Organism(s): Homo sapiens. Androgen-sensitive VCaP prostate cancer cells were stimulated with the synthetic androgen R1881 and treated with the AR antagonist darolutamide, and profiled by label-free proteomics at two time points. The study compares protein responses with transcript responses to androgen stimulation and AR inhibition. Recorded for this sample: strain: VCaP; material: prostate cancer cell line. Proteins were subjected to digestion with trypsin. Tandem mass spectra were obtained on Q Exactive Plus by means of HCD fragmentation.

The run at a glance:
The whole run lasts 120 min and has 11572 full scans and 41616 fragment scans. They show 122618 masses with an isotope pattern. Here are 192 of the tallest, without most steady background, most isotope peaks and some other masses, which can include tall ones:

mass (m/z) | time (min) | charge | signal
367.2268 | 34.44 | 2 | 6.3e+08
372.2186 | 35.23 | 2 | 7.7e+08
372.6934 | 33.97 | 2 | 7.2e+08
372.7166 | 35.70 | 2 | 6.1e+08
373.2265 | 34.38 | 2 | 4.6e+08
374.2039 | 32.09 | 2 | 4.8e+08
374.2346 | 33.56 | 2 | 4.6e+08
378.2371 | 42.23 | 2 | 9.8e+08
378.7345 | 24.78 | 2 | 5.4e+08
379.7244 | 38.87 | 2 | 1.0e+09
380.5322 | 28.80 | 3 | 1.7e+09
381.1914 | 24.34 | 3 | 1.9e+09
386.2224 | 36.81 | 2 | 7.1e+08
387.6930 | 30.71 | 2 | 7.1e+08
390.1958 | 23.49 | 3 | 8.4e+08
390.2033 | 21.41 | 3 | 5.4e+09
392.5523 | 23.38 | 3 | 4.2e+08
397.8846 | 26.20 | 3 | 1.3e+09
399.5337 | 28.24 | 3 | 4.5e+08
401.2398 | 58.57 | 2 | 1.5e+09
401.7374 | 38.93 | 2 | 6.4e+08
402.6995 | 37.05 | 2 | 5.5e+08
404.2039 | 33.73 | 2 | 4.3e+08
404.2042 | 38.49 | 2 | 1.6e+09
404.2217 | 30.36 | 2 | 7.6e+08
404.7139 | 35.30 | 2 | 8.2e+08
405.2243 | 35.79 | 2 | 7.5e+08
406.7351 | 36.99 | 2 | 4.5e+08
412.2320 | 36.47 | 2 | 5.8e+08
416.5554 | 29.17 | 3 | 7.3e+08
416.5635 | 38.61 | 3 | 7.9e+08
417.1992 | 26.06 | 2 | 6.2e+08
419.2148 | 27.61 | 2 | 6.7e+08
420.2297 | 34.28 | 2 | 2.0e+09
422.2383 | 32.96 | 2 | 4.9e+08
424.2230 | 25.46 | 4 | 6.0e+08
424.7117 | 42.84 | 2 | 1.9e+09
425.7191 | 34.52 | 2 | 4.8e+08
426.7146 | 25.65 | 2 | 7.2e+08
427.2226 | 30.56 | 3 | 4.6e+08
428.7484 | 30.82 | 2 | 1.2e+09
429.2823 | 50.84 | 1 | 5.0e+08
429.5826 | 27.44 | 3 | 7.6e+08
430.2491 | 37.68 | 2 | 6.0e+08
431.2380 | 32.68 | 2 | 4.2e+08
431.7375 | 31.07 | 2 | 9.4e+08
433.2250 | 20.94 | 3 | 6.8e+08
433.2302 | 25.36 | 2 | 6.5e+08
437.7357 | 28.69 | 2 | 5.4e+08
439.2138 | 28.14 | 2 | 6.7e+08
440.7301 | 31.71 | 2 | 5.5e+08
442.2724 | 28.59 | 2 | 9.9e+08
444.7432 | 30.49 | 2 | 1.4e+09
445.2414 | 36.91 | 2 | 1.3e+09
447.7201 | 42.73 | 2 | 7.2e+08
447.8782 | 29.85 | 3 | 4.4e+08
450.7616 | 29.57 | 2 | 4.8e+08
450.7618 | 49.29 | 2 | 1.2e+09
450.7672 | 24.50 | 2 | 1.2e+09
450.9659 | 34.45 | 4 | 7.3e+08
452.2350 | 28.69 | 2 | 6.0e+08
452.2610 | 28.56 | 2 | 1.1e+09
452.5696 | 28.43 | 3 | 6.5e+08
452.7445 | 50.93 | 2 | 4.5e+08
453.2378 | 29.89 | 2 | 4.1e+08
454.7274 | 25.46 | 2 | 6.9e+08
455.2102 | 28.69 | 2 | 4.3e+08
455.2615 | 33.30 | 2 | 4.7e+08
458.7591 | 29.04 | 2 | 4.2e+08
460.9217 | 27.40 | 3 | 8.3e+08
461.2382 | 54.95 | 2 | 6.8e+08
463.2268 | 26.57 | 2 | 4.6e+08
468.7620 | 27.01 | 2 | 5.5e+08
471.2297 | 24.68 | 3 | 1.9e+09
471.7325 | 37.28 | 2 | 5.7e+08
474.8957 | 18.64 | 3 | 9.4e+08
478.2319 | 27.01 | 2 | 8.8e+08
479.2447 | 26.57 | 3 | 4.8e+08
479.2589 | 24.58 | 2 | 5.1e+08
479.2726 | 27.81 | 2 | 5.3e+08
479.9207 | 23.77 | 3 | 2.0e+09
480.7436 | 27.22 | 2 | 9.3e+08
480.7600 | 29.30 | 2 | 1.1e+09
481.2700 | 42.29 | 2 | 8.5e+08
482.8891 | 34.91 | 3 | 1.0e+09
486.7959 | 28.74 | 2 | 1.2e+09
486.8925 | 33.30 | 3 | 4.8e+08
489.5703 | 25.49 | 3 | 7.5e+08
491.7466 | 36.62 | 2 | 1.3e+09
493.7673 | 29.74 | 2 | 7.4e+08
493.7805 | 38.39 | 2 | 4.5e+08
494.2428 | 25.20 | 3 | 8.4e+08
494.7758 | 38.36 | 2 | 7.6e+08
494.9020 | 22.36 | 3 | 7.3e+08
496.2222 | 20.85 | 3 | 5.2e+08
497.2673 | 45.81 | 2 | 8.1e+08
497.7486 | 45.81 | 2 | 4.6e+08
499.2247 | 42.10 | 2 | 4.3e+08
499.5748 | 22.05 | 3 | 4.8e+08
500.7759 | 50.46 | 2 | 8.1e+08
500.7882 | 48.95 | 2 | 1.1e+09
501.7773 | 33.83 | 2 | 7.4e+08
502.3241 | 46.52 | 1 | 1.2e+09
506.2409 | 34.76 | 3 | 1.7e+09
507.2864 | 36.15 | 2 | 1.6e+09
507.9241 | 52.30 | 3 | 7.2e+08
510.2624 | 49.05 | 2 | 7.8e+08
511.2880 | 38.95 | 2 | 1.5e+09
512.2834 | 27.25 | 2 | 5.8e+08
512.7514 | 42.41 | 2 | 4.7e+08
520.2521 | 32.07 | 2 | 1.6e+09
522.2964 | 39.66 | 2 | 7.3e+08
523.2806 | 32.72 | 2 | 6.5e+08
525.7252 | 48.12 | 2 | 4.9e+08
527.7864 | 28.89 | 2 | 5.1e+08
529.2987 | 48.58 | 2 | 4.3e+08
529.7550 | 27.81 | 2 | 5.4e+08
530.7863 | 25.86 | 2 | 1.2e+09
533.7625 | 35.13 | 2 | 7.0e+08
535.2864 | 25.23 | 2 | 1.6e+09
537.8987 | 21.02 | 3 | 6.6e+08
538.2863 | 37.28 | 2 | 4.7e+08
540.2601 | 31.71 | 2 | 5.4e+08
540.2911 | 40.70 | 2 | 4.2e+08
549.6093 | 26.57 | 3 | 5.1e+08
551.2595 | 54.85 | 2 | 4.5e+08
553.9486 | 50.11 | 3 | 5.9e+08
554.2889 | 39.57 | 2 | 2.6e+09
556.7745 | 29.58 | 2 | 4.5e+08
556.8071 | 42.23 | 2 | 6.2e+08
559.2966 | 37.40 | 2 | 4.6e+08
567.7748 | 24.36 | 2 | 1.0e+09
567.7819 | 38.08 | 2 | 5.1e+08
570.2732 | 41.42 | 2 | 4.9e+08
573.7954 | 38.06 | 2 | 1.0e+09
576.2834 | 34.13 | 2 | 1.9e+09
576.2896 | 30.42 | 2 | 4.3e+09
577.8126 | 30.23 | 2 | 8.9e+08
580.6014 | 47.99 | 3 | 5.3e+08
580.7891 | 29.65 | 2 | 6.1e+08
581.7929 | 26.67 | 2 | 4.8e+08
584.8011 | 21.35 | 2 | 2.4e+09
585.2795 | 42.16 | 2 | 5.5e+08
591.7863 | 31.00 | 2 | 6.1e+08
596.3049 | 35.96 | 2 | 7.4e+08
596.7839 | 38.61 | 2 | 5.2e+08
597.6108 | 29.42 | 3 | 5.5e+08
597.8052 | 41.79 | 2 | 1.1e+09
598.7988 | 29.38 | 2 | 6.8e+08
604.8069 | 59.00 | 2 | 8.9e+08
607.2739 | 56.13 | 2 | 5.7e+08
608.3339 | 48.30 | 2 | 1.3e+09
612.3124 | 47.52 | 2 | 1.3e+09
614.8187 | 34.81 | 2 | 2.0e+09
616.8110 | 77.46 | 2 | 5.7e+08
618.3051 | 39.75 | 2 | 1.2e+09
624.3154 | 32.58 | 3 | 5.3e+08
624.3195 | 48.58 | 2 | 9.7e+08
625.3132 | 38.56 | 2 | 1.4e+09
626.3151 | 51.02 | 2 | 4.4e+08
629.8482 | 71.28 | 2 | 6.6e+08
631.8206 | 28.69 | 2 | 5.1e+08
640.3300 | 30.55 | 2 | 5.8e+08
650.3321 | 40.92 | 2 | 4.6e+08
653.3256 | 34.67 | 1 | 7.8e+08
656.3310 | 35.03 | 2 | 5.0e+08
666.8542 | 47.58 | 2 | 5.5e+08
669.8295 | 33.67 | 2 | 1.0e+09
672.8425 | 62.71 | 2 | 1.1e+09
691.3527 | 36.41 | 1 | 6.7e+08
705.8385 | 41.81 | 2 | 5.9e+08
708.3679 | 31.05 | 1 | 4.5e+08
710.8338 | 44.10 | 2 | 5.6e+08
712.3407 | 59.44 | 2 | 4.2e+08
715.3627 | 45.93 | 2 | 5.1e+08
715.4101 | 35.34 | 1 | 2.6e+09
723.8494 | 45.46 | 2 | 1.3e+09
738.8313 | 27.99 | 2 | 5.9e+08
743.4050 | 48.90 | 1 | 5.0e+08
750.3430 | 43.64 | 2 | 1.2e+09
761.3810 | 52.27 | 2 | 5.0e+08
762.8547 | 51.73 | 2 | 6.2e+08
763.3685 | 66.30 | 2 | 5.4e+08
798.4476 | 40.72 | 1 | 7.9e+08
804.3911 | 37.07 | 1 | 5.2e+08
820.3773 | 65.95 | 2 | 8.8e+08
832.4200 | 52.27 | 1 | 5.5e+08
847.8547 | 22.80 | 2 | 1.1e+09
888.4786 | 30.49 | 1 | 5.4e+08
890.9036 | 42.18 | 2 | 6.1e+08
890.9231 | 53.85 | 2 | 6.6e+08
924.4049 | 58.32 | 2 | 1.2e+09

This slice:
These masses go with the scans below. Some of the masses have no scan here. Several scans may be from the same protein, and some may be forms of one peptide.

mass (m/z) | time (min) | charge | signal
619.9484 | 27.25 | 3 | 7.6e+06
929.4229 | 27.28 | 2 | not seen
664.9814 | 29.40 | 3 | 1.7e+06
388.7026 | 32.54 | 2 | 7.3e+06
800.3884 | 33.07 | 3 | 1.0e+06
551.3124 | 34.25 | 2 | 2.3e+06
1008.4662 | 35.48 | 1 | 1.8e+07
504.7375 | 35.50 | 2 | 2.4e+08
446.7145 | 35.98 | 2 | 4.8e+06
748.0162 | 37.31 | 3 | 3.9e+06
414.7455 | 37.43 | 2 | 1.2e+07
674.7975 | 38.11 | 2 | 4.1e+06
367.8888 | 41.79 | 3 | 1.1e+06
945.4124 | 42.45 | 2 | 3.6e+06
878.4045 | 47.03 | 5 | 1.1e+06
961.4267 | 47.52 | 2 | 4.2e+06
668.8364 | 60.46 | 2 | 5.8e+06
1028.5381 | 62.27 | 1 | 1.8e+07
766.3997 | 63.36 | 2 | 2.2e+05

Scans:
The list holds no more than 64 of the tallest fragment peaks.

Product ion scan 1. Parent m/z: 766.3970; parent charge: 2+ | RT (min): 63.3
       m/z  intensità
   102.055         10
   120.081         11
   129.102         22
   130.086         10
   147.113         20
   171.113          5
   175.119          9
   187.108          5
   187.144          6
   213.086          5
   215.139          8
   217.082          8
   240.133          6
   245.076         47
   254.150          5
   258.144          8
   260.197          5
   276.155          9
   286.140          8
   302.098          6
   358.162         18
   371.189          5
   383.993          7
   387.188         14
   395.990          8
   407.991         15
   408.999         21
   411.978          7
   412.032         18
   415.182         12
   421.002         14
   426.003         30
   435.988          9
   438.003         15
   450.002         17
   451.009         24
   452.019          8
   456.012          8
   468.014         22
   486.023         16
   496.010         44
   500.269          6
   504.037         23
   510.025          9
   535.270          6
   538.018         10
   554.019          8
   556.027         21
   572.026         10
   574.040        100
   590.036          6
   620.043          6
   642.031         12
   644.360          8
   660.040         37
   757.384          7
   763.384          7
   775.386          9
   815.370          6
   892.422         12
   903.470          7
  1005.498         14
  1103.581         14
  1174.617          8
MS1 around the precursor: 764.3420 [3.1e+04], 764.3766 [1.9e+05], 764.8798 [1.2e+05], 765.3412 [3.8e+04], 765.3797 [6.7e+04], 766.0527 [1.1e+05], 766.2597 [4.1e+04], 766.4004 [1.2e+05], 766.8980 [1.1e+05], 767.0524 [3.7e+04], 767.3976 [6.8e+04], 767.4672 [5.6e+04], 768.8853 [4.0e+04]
Peptide call: DELASLKEQLEEK [high, 99%]
From: Liprin-beta-1 (PPFIBP1, Q86W92)
Annotation: y1 147.113; y2 276.155; y6 775.386; y7 903.470; y9 1103.581; y10 1174.617; y11++ 644.360; b2 245.076; b3 358.162; y1-H2O 129.102; y1-NH3 130.086; y2-H2O 258.144; y3-H2O 387.188; y4-H2O 500.269; a2 217.082; precursor-H2O++ 757.384; internal EQL 371.189; E immonium 102.055

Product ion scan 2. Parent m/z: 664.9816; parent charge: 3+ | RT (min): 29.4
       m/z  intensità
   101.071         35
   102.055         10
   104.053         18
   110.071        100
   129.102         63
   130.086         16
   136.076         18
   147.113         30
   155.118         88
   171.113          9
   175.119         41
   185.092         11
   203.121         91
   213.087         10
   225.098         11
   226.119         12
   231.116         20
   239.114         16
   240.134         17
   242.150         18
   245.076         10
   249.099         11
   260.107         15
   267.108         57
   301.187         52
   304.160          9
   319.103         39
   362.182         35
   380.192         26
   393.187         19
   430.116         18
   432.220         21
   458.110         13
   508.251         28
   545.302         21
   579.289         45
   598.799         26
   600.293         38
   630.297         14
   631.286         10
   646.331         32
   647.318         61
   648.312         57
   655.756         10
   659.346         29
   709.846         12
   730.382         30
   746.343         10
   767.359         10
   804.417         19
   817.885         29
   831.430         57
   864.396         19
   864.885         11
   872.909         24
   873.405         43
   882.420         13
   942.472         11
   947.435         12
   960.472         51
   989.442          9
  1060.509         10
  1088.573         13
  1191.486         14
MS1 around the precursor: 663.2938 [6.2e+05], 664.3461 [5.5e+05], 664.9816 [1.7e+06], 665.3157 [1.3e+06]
Peptide call: VMQTDESNKETANLQER [high, 99%]
From: Biorientation of chromosomes in cell division protein 1-like 1 (BOD1L1, Q8NFC6)
Annotation: y1 175.119; y2 304.160; y3 432.220; y4 545.302; y5 659.346; y6 730.382; y7 831.430; y8 960.472; y9 1088.573; y12++ 709.846; y13++ 767.359; y14++ 817.885; y16++ 947.435; b2 231.116; y15-H2O++ 872.909; y15-NH3++ 873.405; a2 203.121; Q immonium 101.071; E immonium 102.055; M immonium 104.053

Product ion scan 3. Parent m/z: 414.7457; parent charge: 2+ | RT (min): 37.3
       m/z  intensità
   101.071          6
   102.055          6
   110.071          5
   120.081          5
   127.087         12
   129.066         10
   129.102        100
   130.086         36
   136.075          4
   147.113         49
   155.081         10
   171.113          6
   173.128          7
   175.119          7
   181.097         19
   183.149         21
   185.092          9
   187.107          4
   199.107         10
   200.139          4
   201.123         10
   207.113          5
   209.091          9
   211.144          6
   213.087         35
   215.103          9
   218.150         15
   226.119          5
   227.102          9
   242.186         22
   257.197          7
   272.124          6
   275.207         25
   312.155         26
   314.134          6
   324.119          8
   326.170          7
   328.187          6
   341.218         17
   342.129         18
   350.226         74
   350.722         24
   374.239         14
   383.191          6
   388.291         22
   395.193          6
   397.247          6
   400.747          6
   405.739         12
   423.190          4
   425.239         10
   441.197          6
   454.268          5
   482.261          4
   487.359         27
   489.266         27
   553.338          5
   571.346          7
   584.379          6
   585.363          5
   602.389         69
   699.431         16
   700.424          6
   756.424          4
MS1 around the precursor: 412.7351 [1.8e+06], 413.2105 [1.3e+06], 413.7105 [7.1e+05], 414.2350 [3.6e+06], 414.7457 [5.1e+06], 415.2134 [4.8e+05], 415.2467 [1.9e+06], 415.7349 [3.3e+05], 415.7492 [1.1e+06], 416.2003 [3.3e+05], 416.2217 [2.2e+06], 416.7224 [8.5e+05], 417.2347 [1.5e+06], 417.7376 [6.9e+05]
Peptide call: [+27.9949]-TPDVLKK [medium, 80%]; T[+27.9949]PDVLKK [very low, 10%]
From: Stress-induced-phosphoprotein 1 (STIP1, P31948)
Annotation (best match): y1 147.113; y2 275.207; y3 388.291; y4 487.359; y5 602.389; y6++ 350.226; b2 227.102; b3 342.129; b4 441.197; y1-H2O 129.102; y1-NH3 130.086; y2-H2O 257.197; y5-H2O 584.379; y5-NH3 585.363; y6-H2O++ 341.218; b2-H2O 209.091; b3-H2O 324.119; b4-H2O 423.190; a1 102.055; a2 199.107; a3 314.134; precursor-H2O++ 405.739; internal PD-CO 185.092; internal DV-CO 187.107; internal PD 213.087; internal DV 215.103; internal LK 242.186; internal PDV 312.155; internal DVL 328.187; internal PDVL 425.239

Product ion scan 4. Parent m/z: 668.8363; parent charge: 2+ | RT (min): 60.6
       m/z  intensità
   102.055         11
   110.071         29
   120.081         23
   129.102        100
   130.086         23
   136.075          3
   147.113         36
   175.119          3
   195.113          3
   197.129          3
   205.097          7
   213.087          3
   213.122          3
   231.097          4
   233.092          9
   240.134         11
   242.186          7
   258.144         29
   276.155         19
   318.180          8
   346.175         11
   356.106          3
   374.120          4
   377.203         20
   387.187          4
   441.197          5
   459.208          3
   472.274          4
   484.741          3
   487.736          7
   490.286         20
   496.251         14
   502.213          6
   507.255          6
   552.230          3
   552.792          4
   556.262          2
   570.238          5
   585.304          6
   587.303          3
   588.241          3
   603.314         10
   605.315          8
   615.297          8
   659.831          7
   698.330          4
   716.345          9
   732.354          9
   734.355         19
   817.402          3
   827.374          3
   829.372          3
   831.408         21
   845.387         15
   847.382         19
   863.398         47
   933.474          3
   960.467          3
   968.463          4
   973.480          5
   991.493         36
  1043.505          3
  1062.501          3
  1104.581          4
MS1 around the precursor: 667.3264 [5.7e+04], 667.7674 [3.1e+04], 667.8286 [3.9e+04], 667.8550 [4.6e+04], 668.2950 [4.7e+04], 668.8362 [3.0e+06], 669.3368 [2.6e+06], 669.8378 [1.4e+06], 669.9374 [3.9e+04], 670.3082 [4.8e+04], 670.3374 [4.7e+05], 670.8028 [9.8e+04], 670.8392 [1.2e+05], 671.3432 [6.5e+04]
Peptide call: [+27.9949]-GFLKEEDLTEK [fairly high, 90%]
From: Cystathionine beta-synthase (CBS, P35520)
Annotation: y1 147.113; y2 276.155; y3 377.203; y4 490.286; y5 605.315; y6 734.355; y7 863.398; y8 991.493; y8++ 496.251; y9 1104.581; y9++ 552.792; b2 233.092; b3 346.175; b5 603.314; b6 732.354; b7 847.382; b8 960.467; y1-H2O 129.102; y1-NH3 130.086; y2-H2O 258.144; y4-H2O 472.274; y5-H2O 587.303; y6-H2O 716.345; y7-H2O 845.387; y8-H2O 973.480; y8-NH3++ 487.736; b5-H2O 585.304; b7-H2O 829.372; b9-H2O 1043.505; a2 205.097; a3 318.180; precursor-H2O++ 659.831; internal TE-H2O 213.087; internal TE 231.097; internal LK 242.186; internal EED-H2O 356.106; internal EED 374.120; internal KEE 387.187; internal EDLT 459.208; internal KEED 502.213; E immonium 102.055; F immonium 120.081

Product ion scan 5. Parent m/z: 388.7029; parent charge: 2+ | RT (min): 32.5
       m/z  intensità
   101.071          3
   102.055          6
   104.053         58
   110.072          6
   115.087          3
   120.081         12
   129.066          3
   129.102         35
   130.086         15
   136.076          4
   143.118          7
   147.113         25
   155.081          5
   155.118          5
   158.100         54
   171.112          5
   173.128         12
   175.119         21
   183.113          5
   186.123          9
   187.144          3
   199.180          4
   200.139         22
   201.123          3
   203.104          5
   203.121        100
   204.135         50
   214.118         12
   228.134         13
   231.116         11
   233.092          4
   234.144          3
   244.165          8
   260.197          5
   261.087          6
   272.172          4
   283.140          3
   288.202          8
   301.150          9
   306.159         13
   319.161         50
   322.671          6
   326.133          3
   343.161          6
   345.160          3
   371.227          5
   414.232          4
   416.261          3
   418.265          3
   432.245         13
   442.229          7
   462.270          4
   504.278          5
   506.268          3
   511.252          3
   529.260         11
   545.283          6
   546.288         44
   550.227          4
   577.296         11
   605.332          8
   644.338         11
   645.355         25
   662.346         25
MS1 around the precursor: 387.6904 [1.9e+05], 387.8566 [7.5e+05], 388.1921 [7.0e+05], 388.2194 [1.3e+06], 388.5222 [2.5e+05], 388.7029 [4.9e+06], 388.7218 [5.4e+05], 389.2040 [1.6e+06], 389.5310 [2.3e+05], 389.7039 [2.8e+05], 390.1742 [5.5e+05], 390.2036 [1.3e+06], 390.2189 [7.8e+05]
Peptide call: MVNIDGK [high, 99%]
From: Ras-related protein Rab-2B (RAB2B, Q8WUD1)
Annotation: y1 147.113; y2 204.135; y3 319.161; y4 432.245; y5 546.288; y6 645.355; b2 231.116; b3 345.160; y1-H2O 129.102; y1-NH3 130.086; y2-H2O 186.123; y3-H2O 301.150; y4-H2O 414.232; y5-NH3 529.260; a2 203.121; internal NI-CO 200.139; internal VN 214.118; internal NI 228.134; internal NID 343.161; internal VNID 442.229; M immonium 104.053

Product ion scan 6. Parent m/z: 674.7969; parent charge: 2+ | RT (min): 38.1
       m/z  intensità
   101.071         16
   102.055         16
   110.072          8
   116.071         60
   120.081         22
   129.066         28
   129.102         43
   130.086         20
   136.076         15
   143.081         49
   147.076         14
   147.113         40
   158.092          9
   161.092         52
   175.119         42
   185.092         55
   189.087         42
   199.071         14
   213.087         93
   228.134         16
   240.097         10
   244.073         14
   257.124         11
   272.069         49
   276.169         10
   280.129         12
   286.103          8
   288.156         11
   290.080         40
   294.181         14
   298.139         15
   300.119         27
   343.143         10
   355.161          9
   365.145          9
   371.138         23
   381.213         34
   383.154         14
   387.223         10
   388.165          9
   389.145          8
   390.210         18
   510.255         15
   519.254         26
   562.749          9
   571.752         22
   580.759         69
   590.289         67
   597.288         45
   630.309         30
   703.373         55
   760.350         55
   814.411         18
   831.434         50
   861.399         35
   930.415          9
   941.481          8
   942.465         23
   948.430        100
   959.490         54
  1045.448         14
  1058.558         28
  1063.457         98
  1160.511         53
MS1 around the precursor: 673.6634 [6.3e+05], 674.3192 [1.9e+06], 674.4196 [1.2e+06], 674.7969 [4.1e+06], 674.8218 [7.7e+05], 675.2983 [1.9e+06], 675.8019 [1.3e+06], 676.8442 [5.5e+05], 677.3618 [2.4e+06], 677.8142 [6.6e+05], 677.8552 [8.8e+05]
Peptide call: STPDSTYSESFK [high, 99%]
From: Grainyhead-like protein 2 homolog (GRHL2, Q6ISB3)
Annotation: y1 147.113; y2 294.181; y3 381.213; y4 510.255; y5 597.288; y6 760.350; y7 861.399; y8 948.430; y9 1063.457; y10 1160.511; y10++ 580.759; b2 189.087; y1-H2O 129.102; y1-NH3 130.086; y2-H2O 276.169; y8-H2O 930.415; y9-H2O 1045.448; y10-H2O++ 571.752; b4-H2O 383.154; a2 161.092; internal PD-CO 185.092; internal PD 213.087; internal PDS 300.119; E immonium 102.055; F immonium 120.081; Y immonium 136.076
Likely interfering peptide: EC[+57.0215]VQQLAENTR (2+), giving y1 175.119; b2 290.080; y3 390.210; y4 519.254; y5 590.289; y6 703.373; y7 831.434; y8 959.490; y9 1058.558

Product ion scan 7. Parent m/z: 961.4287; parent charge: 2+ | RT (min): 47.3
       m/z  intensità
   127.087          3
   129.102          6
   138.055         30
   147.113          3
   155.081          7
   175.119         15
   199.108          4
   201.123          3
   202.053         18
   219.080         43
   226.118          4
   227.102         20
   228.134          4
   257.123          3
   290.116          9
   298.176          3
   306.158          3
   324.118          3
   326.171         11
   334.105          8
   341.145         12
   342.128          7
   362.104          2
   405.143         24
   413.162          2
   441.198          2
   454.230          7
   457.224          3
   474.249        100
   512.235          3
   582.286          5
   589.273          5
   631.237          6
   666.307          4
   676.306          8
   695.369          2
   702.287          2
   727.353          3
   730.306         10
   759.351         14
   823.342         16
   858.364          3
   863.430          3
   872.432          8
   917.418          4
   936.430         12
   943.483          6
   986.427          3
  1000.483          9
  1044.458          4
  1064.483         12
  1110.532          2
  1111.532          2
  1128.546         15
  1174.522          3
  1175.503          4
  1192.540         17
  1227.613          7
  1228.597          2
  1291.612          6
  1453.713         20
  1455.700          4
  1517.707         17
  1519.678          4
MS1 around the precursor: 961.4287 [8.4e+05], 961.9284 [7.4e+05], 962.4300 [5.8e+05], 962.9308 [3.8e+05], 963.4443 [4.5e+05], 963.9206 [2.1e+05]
Peptide call: AM[+15.9949]ADPEVQQIM[+15.9949]SDPAMR [high, 99%]
From: Stress-induced-phosphoprotein 1 (STIP1, P31948)
Annotation: y1 175.119; y2 306.158; y4 474.249; y5 589.273; y6 676.306; y7 823.342; y8 936.430; y9 1064.483; y10 1192.540; y11 1291.612; y13 1517.707; y13++ 759.351; b2 219.080; b3 290.116; b4 405.143; b6 631.237; b7 730.306; b8 858.364; b9 986.427; y4-NH3 457.224; y8-CH4SO 872.432; y9-CH4SO 1000.483; y10-CH4SO 1128.546; y10-H2O 1174.522; y11-CH4SO 1227.613; y13-CH4SO 1453.713; y13-CH4SO++ 727.353; b2-CH4SO 155.081; b3-CH4SO 226.118; b4-CH4SO 341.145; b7-CH4SO 666.307; internal PE-CO 199.108; internal PE 227.102; internal VQ 228.134; internal QQ 257.123; internal DPE-H2O 324.118; internal PEV 326.171; internal M[+15.9949]AD 334.105; internal DPE 342.128; internal DPEV 441.198; internal PEVQ 454.230; internal PEVQQ 582.286; internal PEVQQI 695.369

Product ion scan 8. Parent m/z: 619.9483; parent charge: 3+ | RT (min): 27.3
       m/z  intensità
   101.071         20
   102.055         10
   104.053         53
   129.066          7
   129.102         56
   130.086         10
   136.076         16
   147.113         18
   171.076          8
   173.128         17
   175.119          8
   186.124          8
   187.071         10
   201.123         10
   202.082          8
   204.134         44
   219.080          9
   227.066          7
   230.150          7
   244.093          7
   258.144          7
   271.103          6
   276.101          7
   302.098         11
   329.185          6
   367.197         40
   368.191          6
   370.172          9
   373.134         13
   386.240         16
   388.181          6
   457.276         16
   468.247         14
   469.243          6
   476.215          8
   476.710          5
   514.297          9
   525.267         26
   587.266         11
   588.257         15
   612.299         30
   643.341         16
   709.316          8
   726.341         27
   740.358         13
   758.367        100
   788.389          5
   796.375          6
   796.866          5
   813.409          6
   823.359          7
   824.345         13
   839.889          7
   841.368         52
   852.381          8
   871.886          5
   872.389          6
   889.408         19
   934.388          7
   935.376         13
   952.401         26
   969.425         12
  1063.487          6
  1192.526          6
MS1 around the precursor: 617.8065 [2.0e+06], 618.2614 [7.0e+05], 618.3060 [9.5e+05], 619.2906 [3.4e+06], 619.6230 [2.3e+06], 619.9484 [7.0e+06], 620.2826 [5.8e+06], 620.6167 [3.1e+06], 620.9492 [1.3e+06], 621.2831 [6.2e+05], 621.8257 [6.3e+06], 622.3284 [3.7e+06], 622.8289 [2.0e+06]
Peptide call: KTGVAGEDMQDNSGTYGK [high, 99%]
From: Protein kinase C delta type (PRKCD, Q05655)
Annotation: y1 147.113; y2 204.134; y3 367.197; y4 468.247; y5 525.267; y6 612.299; y7 726.341; y8 841.368; y9 969.425; b2 230.150; b4 386.240; b5 457.276; b6 514.297; b7 643.341; b8 758.367; b9 889.408; y1-H2O 129.102; y1-NH3 130.086; y2-H2O 186.124; y7-NH3 709.316; y8-H2O 823.359; y8-NH3 824.345; y9-NH3 952.401; y9-H2O++ 476.215; b8-H2O 740.358; b9-NH3 872.389; internal AG 129.066; internal GE 187.071; internal NS 202.082; internal QD 244.093; internal TGV 258.144; internal GED 302.098; internal AGED 373.134; Q immonium 101.071; E immonium 102.055; M immonium 104.053; Y immonium 136.076

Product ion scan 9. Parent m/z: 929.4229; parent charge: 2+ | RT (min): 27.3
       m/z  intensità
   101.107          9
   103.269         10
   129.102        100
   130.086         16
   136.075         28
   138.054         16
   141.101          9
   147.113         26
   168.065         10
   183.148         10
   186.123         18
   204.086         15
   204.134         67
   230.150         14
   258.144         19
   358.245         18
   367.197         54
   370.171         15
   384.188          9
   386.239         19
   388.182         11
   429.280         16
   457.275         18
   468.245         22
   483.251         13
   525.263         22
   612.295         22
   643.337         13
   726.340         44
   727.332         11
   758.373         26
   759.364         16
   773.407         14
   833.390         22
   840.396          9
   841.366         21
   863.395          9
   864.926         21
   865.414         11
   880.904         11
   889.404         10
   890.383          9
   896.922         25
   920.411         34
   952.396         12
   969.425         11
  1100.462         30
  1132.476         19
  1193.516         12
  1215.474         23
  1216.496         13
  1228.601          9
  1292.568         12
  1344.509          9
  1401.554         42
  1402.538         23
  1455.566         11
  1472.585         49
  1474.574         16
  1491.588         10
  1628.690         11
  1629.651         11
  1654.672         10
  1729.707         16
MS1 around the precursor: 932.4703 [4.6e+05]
The same neutral mass as scan 8, in a different charge state and at about the same time. The peaks in common include that scan's y2, y3, y4, y5, y6, y7, y8 and y9.
Peptide call: KTGVAGEDMQDNSGTYGK [high, 99%]
From: Protein kinase C delta type (PRKCD, Q05655)
Annotation: y1 147.113; y2 204.134; y3 367.197; y4 468.245; y5 525.263; y6 612.295; y7 726.340; y8 841.366; y9 969.425; y10 1100.462; y11 1215.474; y13 1401.554; y14 1472.585; y16 1628.690; y17 1729.707; b2 230.150; b4 386.239; b5 457.275; b7 643.337; b8 758.373; b9 889.404; b11 1132.476; b16 1654.672; y1-H2O 129.102; y1-NH3 130.086; y2-H2O 186.123; y9-NH3 952.396; y14-NH3 1455.566; a1 101.107; a4 358.245; a5 429.280; precursor-H2O++ 920.411; internal TGV 258.144; Y immonium 136.075

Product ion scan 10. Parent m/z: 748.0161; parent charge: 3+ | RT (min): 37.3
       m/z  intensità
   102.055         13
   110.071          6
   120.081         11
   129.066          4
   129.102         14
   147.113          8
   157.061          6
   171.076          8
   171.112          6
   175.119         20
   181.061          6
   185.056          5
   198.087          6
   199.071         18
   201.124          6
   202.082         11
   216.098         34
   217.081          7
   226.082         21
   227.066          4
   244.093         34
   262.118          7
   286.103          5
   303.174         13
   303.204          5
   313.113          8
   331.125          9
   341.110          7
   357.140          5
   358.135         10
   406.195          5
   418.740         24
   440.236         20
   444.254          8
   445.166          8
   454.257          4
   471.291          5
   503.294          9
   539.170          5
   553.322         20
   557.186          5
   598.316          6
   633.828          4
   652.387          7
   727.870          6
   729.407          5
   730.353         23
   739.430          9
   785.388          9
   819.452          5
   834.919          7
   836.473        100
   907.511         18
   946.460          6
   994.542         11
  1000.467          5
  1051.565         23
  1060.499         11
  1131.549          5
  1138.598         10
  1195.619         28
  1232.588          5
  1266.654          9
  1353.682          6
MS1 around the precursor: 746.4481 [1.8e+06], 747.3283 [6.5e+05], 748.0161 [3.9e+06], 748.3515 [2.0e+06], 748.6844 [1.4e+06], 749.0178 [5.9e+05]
Peptide call: NENSEVDTSAGSGSAPSVLHQR [high, 99%]
From: Biorientation of chromosomes in cell division protein 1-like 1 (BOD1L1, Q8NFC6)
Annotation: y1 175.119; y2 303.174; y3 440.236; y4 553.322; y5 652.387; y7 836.473; y7++ 418.740; y8 907.511; y8++ 454.257; y9 994.542; y10 1051.565; y11 1138.598; y12 1195.619; y12++ 598.316; y13 1266.654; y13++ 633.828; y14 1353.682; y15++ 727.870; y16++ 785.388; y17++ 834.919; b2 244.093; b3 358.135; b4 445.166; y7-NH3 819.452; b2-H2O 226.082; b2-NH3 227.066; b3-NH3 341.110; b5-NH3 557.186; a2 216.098; internal AG 129.066; internal SE-H2O 199.071; internal NS 202.082; internal SE 217.081; internal ENS-H2O 313.113; internal ENS 331.125; E immonium 102.055; H immonium 110.071

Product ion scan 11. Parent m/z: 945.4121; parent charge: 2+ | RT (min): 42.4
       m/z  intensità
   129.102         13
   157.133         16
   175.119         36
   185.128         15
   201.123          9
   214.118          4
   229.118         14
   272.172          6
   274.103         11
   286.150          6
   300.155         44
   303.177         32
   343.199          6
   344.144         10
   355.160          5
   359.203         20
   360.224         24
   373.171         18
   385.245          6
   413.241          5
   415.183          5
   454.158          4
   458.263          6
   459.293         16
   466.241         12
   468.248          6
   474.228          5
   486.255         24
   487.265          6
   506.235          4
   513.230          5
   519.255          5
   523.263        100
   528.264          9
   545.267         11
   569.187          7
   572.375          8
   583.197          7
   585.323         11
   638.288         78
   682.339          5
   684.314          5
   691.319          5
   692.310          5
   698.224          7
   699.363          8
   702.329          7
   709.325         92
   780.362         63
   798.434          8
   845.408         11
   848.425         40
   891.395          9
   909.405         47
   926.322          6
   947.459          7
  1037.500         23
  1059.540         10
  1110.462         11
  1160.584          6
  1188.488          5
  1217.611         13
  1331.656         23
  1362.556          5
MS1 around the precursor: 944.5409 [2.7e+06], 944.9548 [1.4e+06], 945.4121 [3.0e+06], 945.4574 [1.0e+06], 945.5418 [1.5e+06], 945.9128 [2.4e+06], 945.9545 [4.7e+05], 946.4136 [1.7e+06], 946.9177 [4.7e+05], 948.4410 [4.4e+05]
Peptide call: ALDLDSSC[+47.9847]KEAADGYQR [fairly high, 90%]
From: Stress-induced-phosphoprotein 1 (STIP1, P31948)
Annotation: y1 175.119; y2 303.177; y3 466.241; y4 523.263; y5 638.288; y6 709.325; y7 780.362; y8 909.405; y9 1037.500; y9++ 519.255; y10 1188.488; y12 1362.556; b2 185.128; b3 300.155; b4 413.241; b5 528.264; b7 702.329; b10 1110.462; y2-NH3 286.150; y4-NH3 506.235; y6-H2O 691.319; y8-H2O 891.395; b7-H2O 684.314; a2 157.133; a4 385.245; internal LD-CO 201.123; internal LD 229.118; internal DLD 344.144; internal SSC[+47.9847]K 454.158

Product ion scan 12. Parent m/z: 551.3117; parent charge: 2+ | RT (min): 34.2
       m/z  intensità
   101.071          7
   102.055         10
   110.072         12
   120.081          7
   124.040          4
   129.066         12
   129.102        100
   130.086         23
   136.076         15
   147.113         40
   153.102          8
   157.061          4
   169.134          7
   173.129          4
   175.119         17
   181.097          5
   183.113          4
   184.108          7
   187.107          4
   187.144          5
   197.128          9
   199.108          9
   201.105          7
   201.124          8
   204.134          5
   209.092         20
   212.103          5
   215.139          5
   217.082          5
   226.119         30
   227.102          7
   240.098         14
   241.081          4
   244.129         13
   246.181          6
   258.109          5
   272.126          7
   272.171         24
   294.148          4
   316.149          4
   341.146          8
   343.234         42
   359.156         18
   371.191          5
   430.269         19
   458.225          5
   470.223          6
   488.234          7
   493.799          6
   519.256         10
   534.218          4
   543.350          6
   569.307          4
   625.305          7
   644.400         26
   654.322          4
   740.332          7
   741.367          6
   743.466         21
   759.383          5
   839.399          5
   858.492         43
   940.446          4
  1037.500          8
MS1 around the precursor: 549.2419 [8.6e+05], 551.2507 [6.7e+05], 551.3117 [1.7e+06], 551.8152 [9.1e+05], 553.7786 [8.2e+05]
Peptide call: DKDVTLSPVK [high, 99%]
From: Biorientation of chromosomes in cell division protein 1-like 1 (BOD1L1, Q8NFC6)
Annotation: y1 147.113; y2 246.181; y3 343.234; y4 430.269; y5 543.350; y6 644.400; y7 743.466; y8 858.492; y9++ 493.799; b2 244.129; b3 359.156; b4 458.225; b7 759.383; y1-H2O 129.102; y1-NH3 130.086; b2-H2O 226.119; b2-NH3 227.102; b3-H2O 341.146; b7-H2O++ 371.191; internal PV-CO 169.134; internal VT-CO 173.129; internal VT-H2O 183.113; internal TL-CO 187.144; internal PV 197.128; internal VT 201.124; internal TL 215.139; internal DVT 316.149
Likely interfering peptide: EQEPMPTVDSHEPR (3+), giving y1 175.119; b2 258.109; y2 272.171; y5 625.305; y6 740.332; y7 839.399; y8 940.446; y9 1037.500

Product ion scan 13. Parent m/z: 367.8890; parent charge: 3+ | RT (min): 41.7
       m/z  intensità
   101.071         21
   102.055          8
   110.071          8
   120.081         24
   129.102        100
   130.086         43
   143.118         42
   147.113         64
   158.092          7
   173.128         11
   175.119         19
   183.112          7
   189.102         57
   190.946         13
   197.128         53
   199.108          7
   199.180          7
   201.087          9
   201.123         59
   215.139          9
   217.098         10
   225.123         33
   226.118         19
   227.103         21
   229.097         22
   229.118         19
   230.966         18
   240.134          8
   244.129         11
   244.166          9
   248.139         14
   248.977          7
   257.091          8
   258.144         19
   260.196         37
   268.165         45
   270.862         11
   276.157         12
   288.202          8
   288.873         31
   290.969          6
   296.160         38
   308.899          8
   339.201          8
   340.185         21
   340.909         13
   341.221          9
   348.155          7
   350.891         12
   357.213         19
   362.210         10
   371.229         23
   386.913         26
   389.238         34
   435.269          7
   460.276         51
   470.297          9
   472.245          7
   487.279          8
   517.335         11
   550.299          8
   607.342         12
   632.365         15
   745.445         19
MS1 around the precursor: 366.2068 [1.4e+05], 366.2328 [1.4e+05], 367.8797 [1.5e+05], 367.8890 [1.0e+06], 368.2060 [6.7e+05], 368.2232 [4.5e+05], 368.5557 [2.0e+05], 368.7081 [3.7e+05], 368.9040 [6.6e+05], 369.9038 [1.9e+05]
Peptide call: KDLLDKLEK [high, 99%]
From: Protein strawberry notch homolog 1 (SBNO1, A3KN83)
Annotation: y1 147.113; y2 276.157; y3 389.238; y4 517.335; y5 632.365; y6 745.445; y8++ 487.279; b2 244.129; b3 357.213; b4 470.297; y1-H2O 129.102; y1-NH3 130.086; y2-H2O 258.144; y3-H2O 371.229; b2-H2O 226.118; b2-NH3 227.103; b3-H2O 339.201; b3-NH3 340.185; precursor-NH3+++ 362.210; E immonium 102.055

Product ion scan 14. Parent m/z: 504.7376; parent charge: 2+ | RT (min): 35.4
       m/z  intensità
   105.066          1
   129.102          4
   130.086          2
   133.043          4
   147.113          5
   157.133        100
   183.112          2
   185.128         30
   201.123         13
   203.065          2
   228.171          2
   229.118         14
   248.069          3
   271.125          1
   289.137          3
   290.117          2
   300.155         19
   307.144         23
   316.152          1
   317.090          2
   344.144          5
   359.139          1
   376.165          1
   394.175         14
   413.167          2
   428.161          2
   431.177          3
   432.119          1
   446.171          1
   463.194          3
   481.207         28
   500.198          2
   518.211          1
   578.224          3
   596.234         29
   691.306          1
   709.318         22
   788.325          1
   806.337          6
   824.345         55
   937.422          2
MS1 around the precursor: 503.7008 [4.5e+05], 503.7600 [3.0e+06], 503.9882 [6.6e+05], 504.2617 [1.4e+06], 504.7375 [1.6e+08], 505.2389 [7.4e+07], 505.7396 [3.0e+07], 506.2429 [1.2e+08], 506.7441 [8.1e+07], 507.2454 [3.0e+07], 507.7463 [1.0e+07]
Against scan 11, this peptide measures about 881.35 Da lighter. Shared peaks include scan 11's b2 and b3. Shifted by that mass: that scan's y10 to 307.144 (y2 here), y12 to 481.207 (y4 here).
Peptide call: ALDLDSSC[+57.0215]K [high, 99%]
From: Stress-induced-phosphoprotein 1 (STIP1, P31948)
Annotation: y1 147.113; y2 307.144; y3 394.175; y4 481.207; y5 596.234; y6 709.318; y7 824.345; y8 937.422; b2 185.128; b3 300.155; y1-H2O 129.102; y1-NH3 130.086; y2-NH3 290.117; y3-H2O 376.165; y4-H2O 463.194; y5-H2O 578.224; y6-H2O 691.306; y7-H2O 806.337; a2 157.133; internal LD-CO 201.123; internal DS 203.065; internal LD 229.118; internal SC[+57.0215] 248.069; internal LDS 316.152; internal DLD 344.144; internal DLDS 431.177; C(cam) immonium 133.043

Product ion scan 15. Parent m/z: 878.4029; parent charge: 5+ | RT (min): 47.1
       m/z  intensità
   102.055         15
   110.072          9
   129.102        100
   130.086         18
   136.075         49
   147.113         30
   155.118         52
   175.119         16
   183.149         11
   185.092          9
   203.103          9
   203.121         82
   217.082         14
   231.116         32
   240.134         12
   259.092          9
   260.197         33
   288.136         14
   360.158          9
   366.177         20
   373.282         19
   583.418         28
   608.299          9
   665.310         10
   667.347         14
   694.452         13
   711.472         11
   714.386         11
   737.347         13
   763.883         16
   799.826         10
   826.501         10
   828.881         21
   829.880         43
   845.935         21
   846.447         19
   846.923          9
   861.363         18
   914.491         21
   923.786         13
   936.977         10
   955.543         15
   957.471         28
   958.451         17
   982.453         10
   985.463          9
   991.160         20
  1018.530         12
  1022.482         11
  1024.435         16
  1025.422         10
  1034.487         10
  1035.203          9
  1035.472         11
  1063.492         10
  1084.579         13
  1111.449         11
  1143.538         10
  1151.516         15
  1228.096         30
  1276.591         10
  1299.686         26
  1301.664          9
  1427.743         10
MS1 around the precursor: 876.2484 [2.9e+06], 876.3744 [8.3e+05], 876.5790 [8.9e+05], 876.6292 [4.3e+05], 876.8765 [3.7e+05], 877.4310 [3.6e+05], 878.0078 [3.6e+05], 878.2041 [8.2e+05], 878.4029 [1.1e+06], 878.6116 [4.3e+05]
Peptide call: VMEEKDEYSSSETTGEKPEQNDDDTIKSQEEDQPIIIK at M+3 [medium, 80%]; VMEEKDEYSSSETTGEKPEQN[+0.9840]DDDTIKSQEEDQPIIIK at M+2 [very low, 15%]
From: Biorientation of chromosomes in cell division protein 1-like 1 (BOD1L1, Q8NFC6)
Annotation (best match): y1 147.113; y2 260.197; y3 373.282; y5 583.418; y6 711.472; y7 826.501; y8 955.543; y9 1084.579; y11 1299.686; y12++ 714.386; y21++ 1228.096; y24+++ 923.786; y25+++ 957.471; y26+++ 991.160; b2 231.116; b3 360.158; b7 861.363; b8 1024.435; b9 1111.449; y1-H2O 129.102; y1-NH3 130.086; y6-NH3 694.452; b14-H2O++ 799.826; a2 203.121; internal TT-H2O 185.092; internal TT 203.103; internal SE 217.082; internal EE 259.092; E immonium 102.055; Y immonium 136.075

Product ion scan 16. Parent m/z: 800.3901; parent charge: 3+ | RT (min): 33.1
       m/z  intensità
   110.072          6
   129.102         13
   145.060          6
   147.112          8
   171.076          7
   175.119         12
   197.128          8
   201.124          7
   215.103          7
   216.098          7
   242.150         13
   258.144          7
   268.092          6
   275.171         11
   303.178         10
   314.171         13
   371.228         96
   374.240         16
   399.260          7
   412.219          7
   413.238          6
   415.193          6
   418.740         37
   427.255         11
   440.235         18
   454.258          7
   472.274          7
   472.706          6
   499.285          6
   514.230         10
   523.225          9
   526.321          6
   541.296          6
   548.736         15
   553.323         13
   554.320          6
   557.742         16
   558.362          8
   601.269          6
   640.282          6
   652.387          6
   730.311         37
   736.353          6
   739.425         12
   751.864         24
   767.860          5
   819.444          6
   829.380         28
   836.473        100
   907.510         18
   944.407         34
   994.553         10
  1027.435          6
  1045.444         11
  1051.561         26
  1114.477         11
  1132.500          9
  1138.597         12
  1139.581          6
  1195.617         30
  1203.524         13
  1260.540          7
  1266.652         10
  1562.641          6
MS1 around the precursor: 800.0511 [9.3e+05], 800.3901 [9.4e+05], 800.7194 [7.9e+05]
Peptide call: RNENSEVDTSAGSGSAPSVLHQR at M+1 [fairly high, 90%]
From: Biorientation of chromosomes in cell division protein 1-like 1 (BOD1L1, Q8NFC6)
Annotation: y1 175.119; y2 303.178; y3 440.235; y4 553.323; y5 652.387; y6 739.425; y7 836.473; y7++ 418.740; y8 907.510; y8++ 454.258; y9 994.553; y10 1051.561; y11 1138.597; y12 1195.617; y13 1266.652; b4 514.230; b5 601.269; b6 730.311; b7 829.380; b7++ 415.193; b8 944.407; b8++ 472.706; b9 1045.444; b9++ 523.225; b11 1203.524; b12 1260.540; y7-NH3 819.444; b9-H2O 1027.435; b10-H2O 1114.477; b10-H2O++ 557.742; internal GS 145.060; internal VD 215.103; internal SAG 216.098; H immonium 110.072

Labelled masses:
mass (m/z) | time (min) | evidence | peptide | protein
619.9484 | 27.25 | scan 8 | KTGVAGEDMQDNSGTYGK | PRKCD
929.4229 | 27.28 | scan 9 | KTGVAGEDMQDNSGTYGK | PRKCD
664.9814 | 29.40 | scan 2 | VMQTDESNKETANLQER | BOD1L1
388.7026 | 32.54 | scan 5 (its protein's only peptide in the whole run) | MVNIDGK | RAB2B (rests on one peptide)
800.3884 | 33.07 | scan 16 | RNENSEVDTSAGSGSAPSVLHQR at M+1 | BOD1L1
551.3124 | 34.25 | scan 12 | DKDVTLSPVK | BOD1L1
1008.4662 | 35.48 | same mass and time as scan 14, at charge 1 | ALDLDSSC[+57.0215]K | STIP1
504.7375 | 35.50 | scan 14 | ALDLDSSC[+57.0215]K | STIP1
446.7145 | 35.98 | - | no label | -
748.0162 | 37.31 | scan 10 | NENSEVDTSAGSGSAPSVLHQR | BOD1L1
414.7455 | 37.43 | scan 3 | [+27.9949]-TPDVLKK (site uncertain) | STIP1
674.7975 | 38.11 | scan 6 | STPDSTYSESFK | GRHL2
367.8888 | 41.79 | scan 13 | KDLLDKLEK | SBNO1
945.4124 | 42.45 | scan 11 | ALDLDSSC[+47.9847]KEAADGYQR | STIP1
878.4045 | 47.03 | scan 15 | VMEEKDEYSSSETTGEKPEQNDDDTIKSQEEDQPIIIK at M+3 (uncertain) | BOD1L1
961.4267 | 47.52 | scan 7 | AM[+15.9949]ADPEVQQIM[+15.9949]SDPAMR | STIP1
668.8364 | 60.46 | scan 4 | [+27.9949]-GFLKEEDLTEK | CBS
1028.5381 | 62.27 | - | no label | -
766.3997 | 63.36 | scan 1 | DELASLKEQLEEK | PPFIBP1

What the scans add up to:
- Scans 2, 10, 12, 15 and 16: 5 peptides of Biorientation of chromosomes in cell division protein 1-like 1 (BOD1L1, Q8NFC6). These scans cover residues 1476-1498, 1525-1534, 2835-2872 and 2913-2929 of its 3051 residues.
- Scans 3, 7, 11 and 14: 4 peptides of Stress-induced-phosphoprotein 1 (STIP1, P31948). These scans cover residues 332-338, 454-470 and 489-505 of its 543 residues.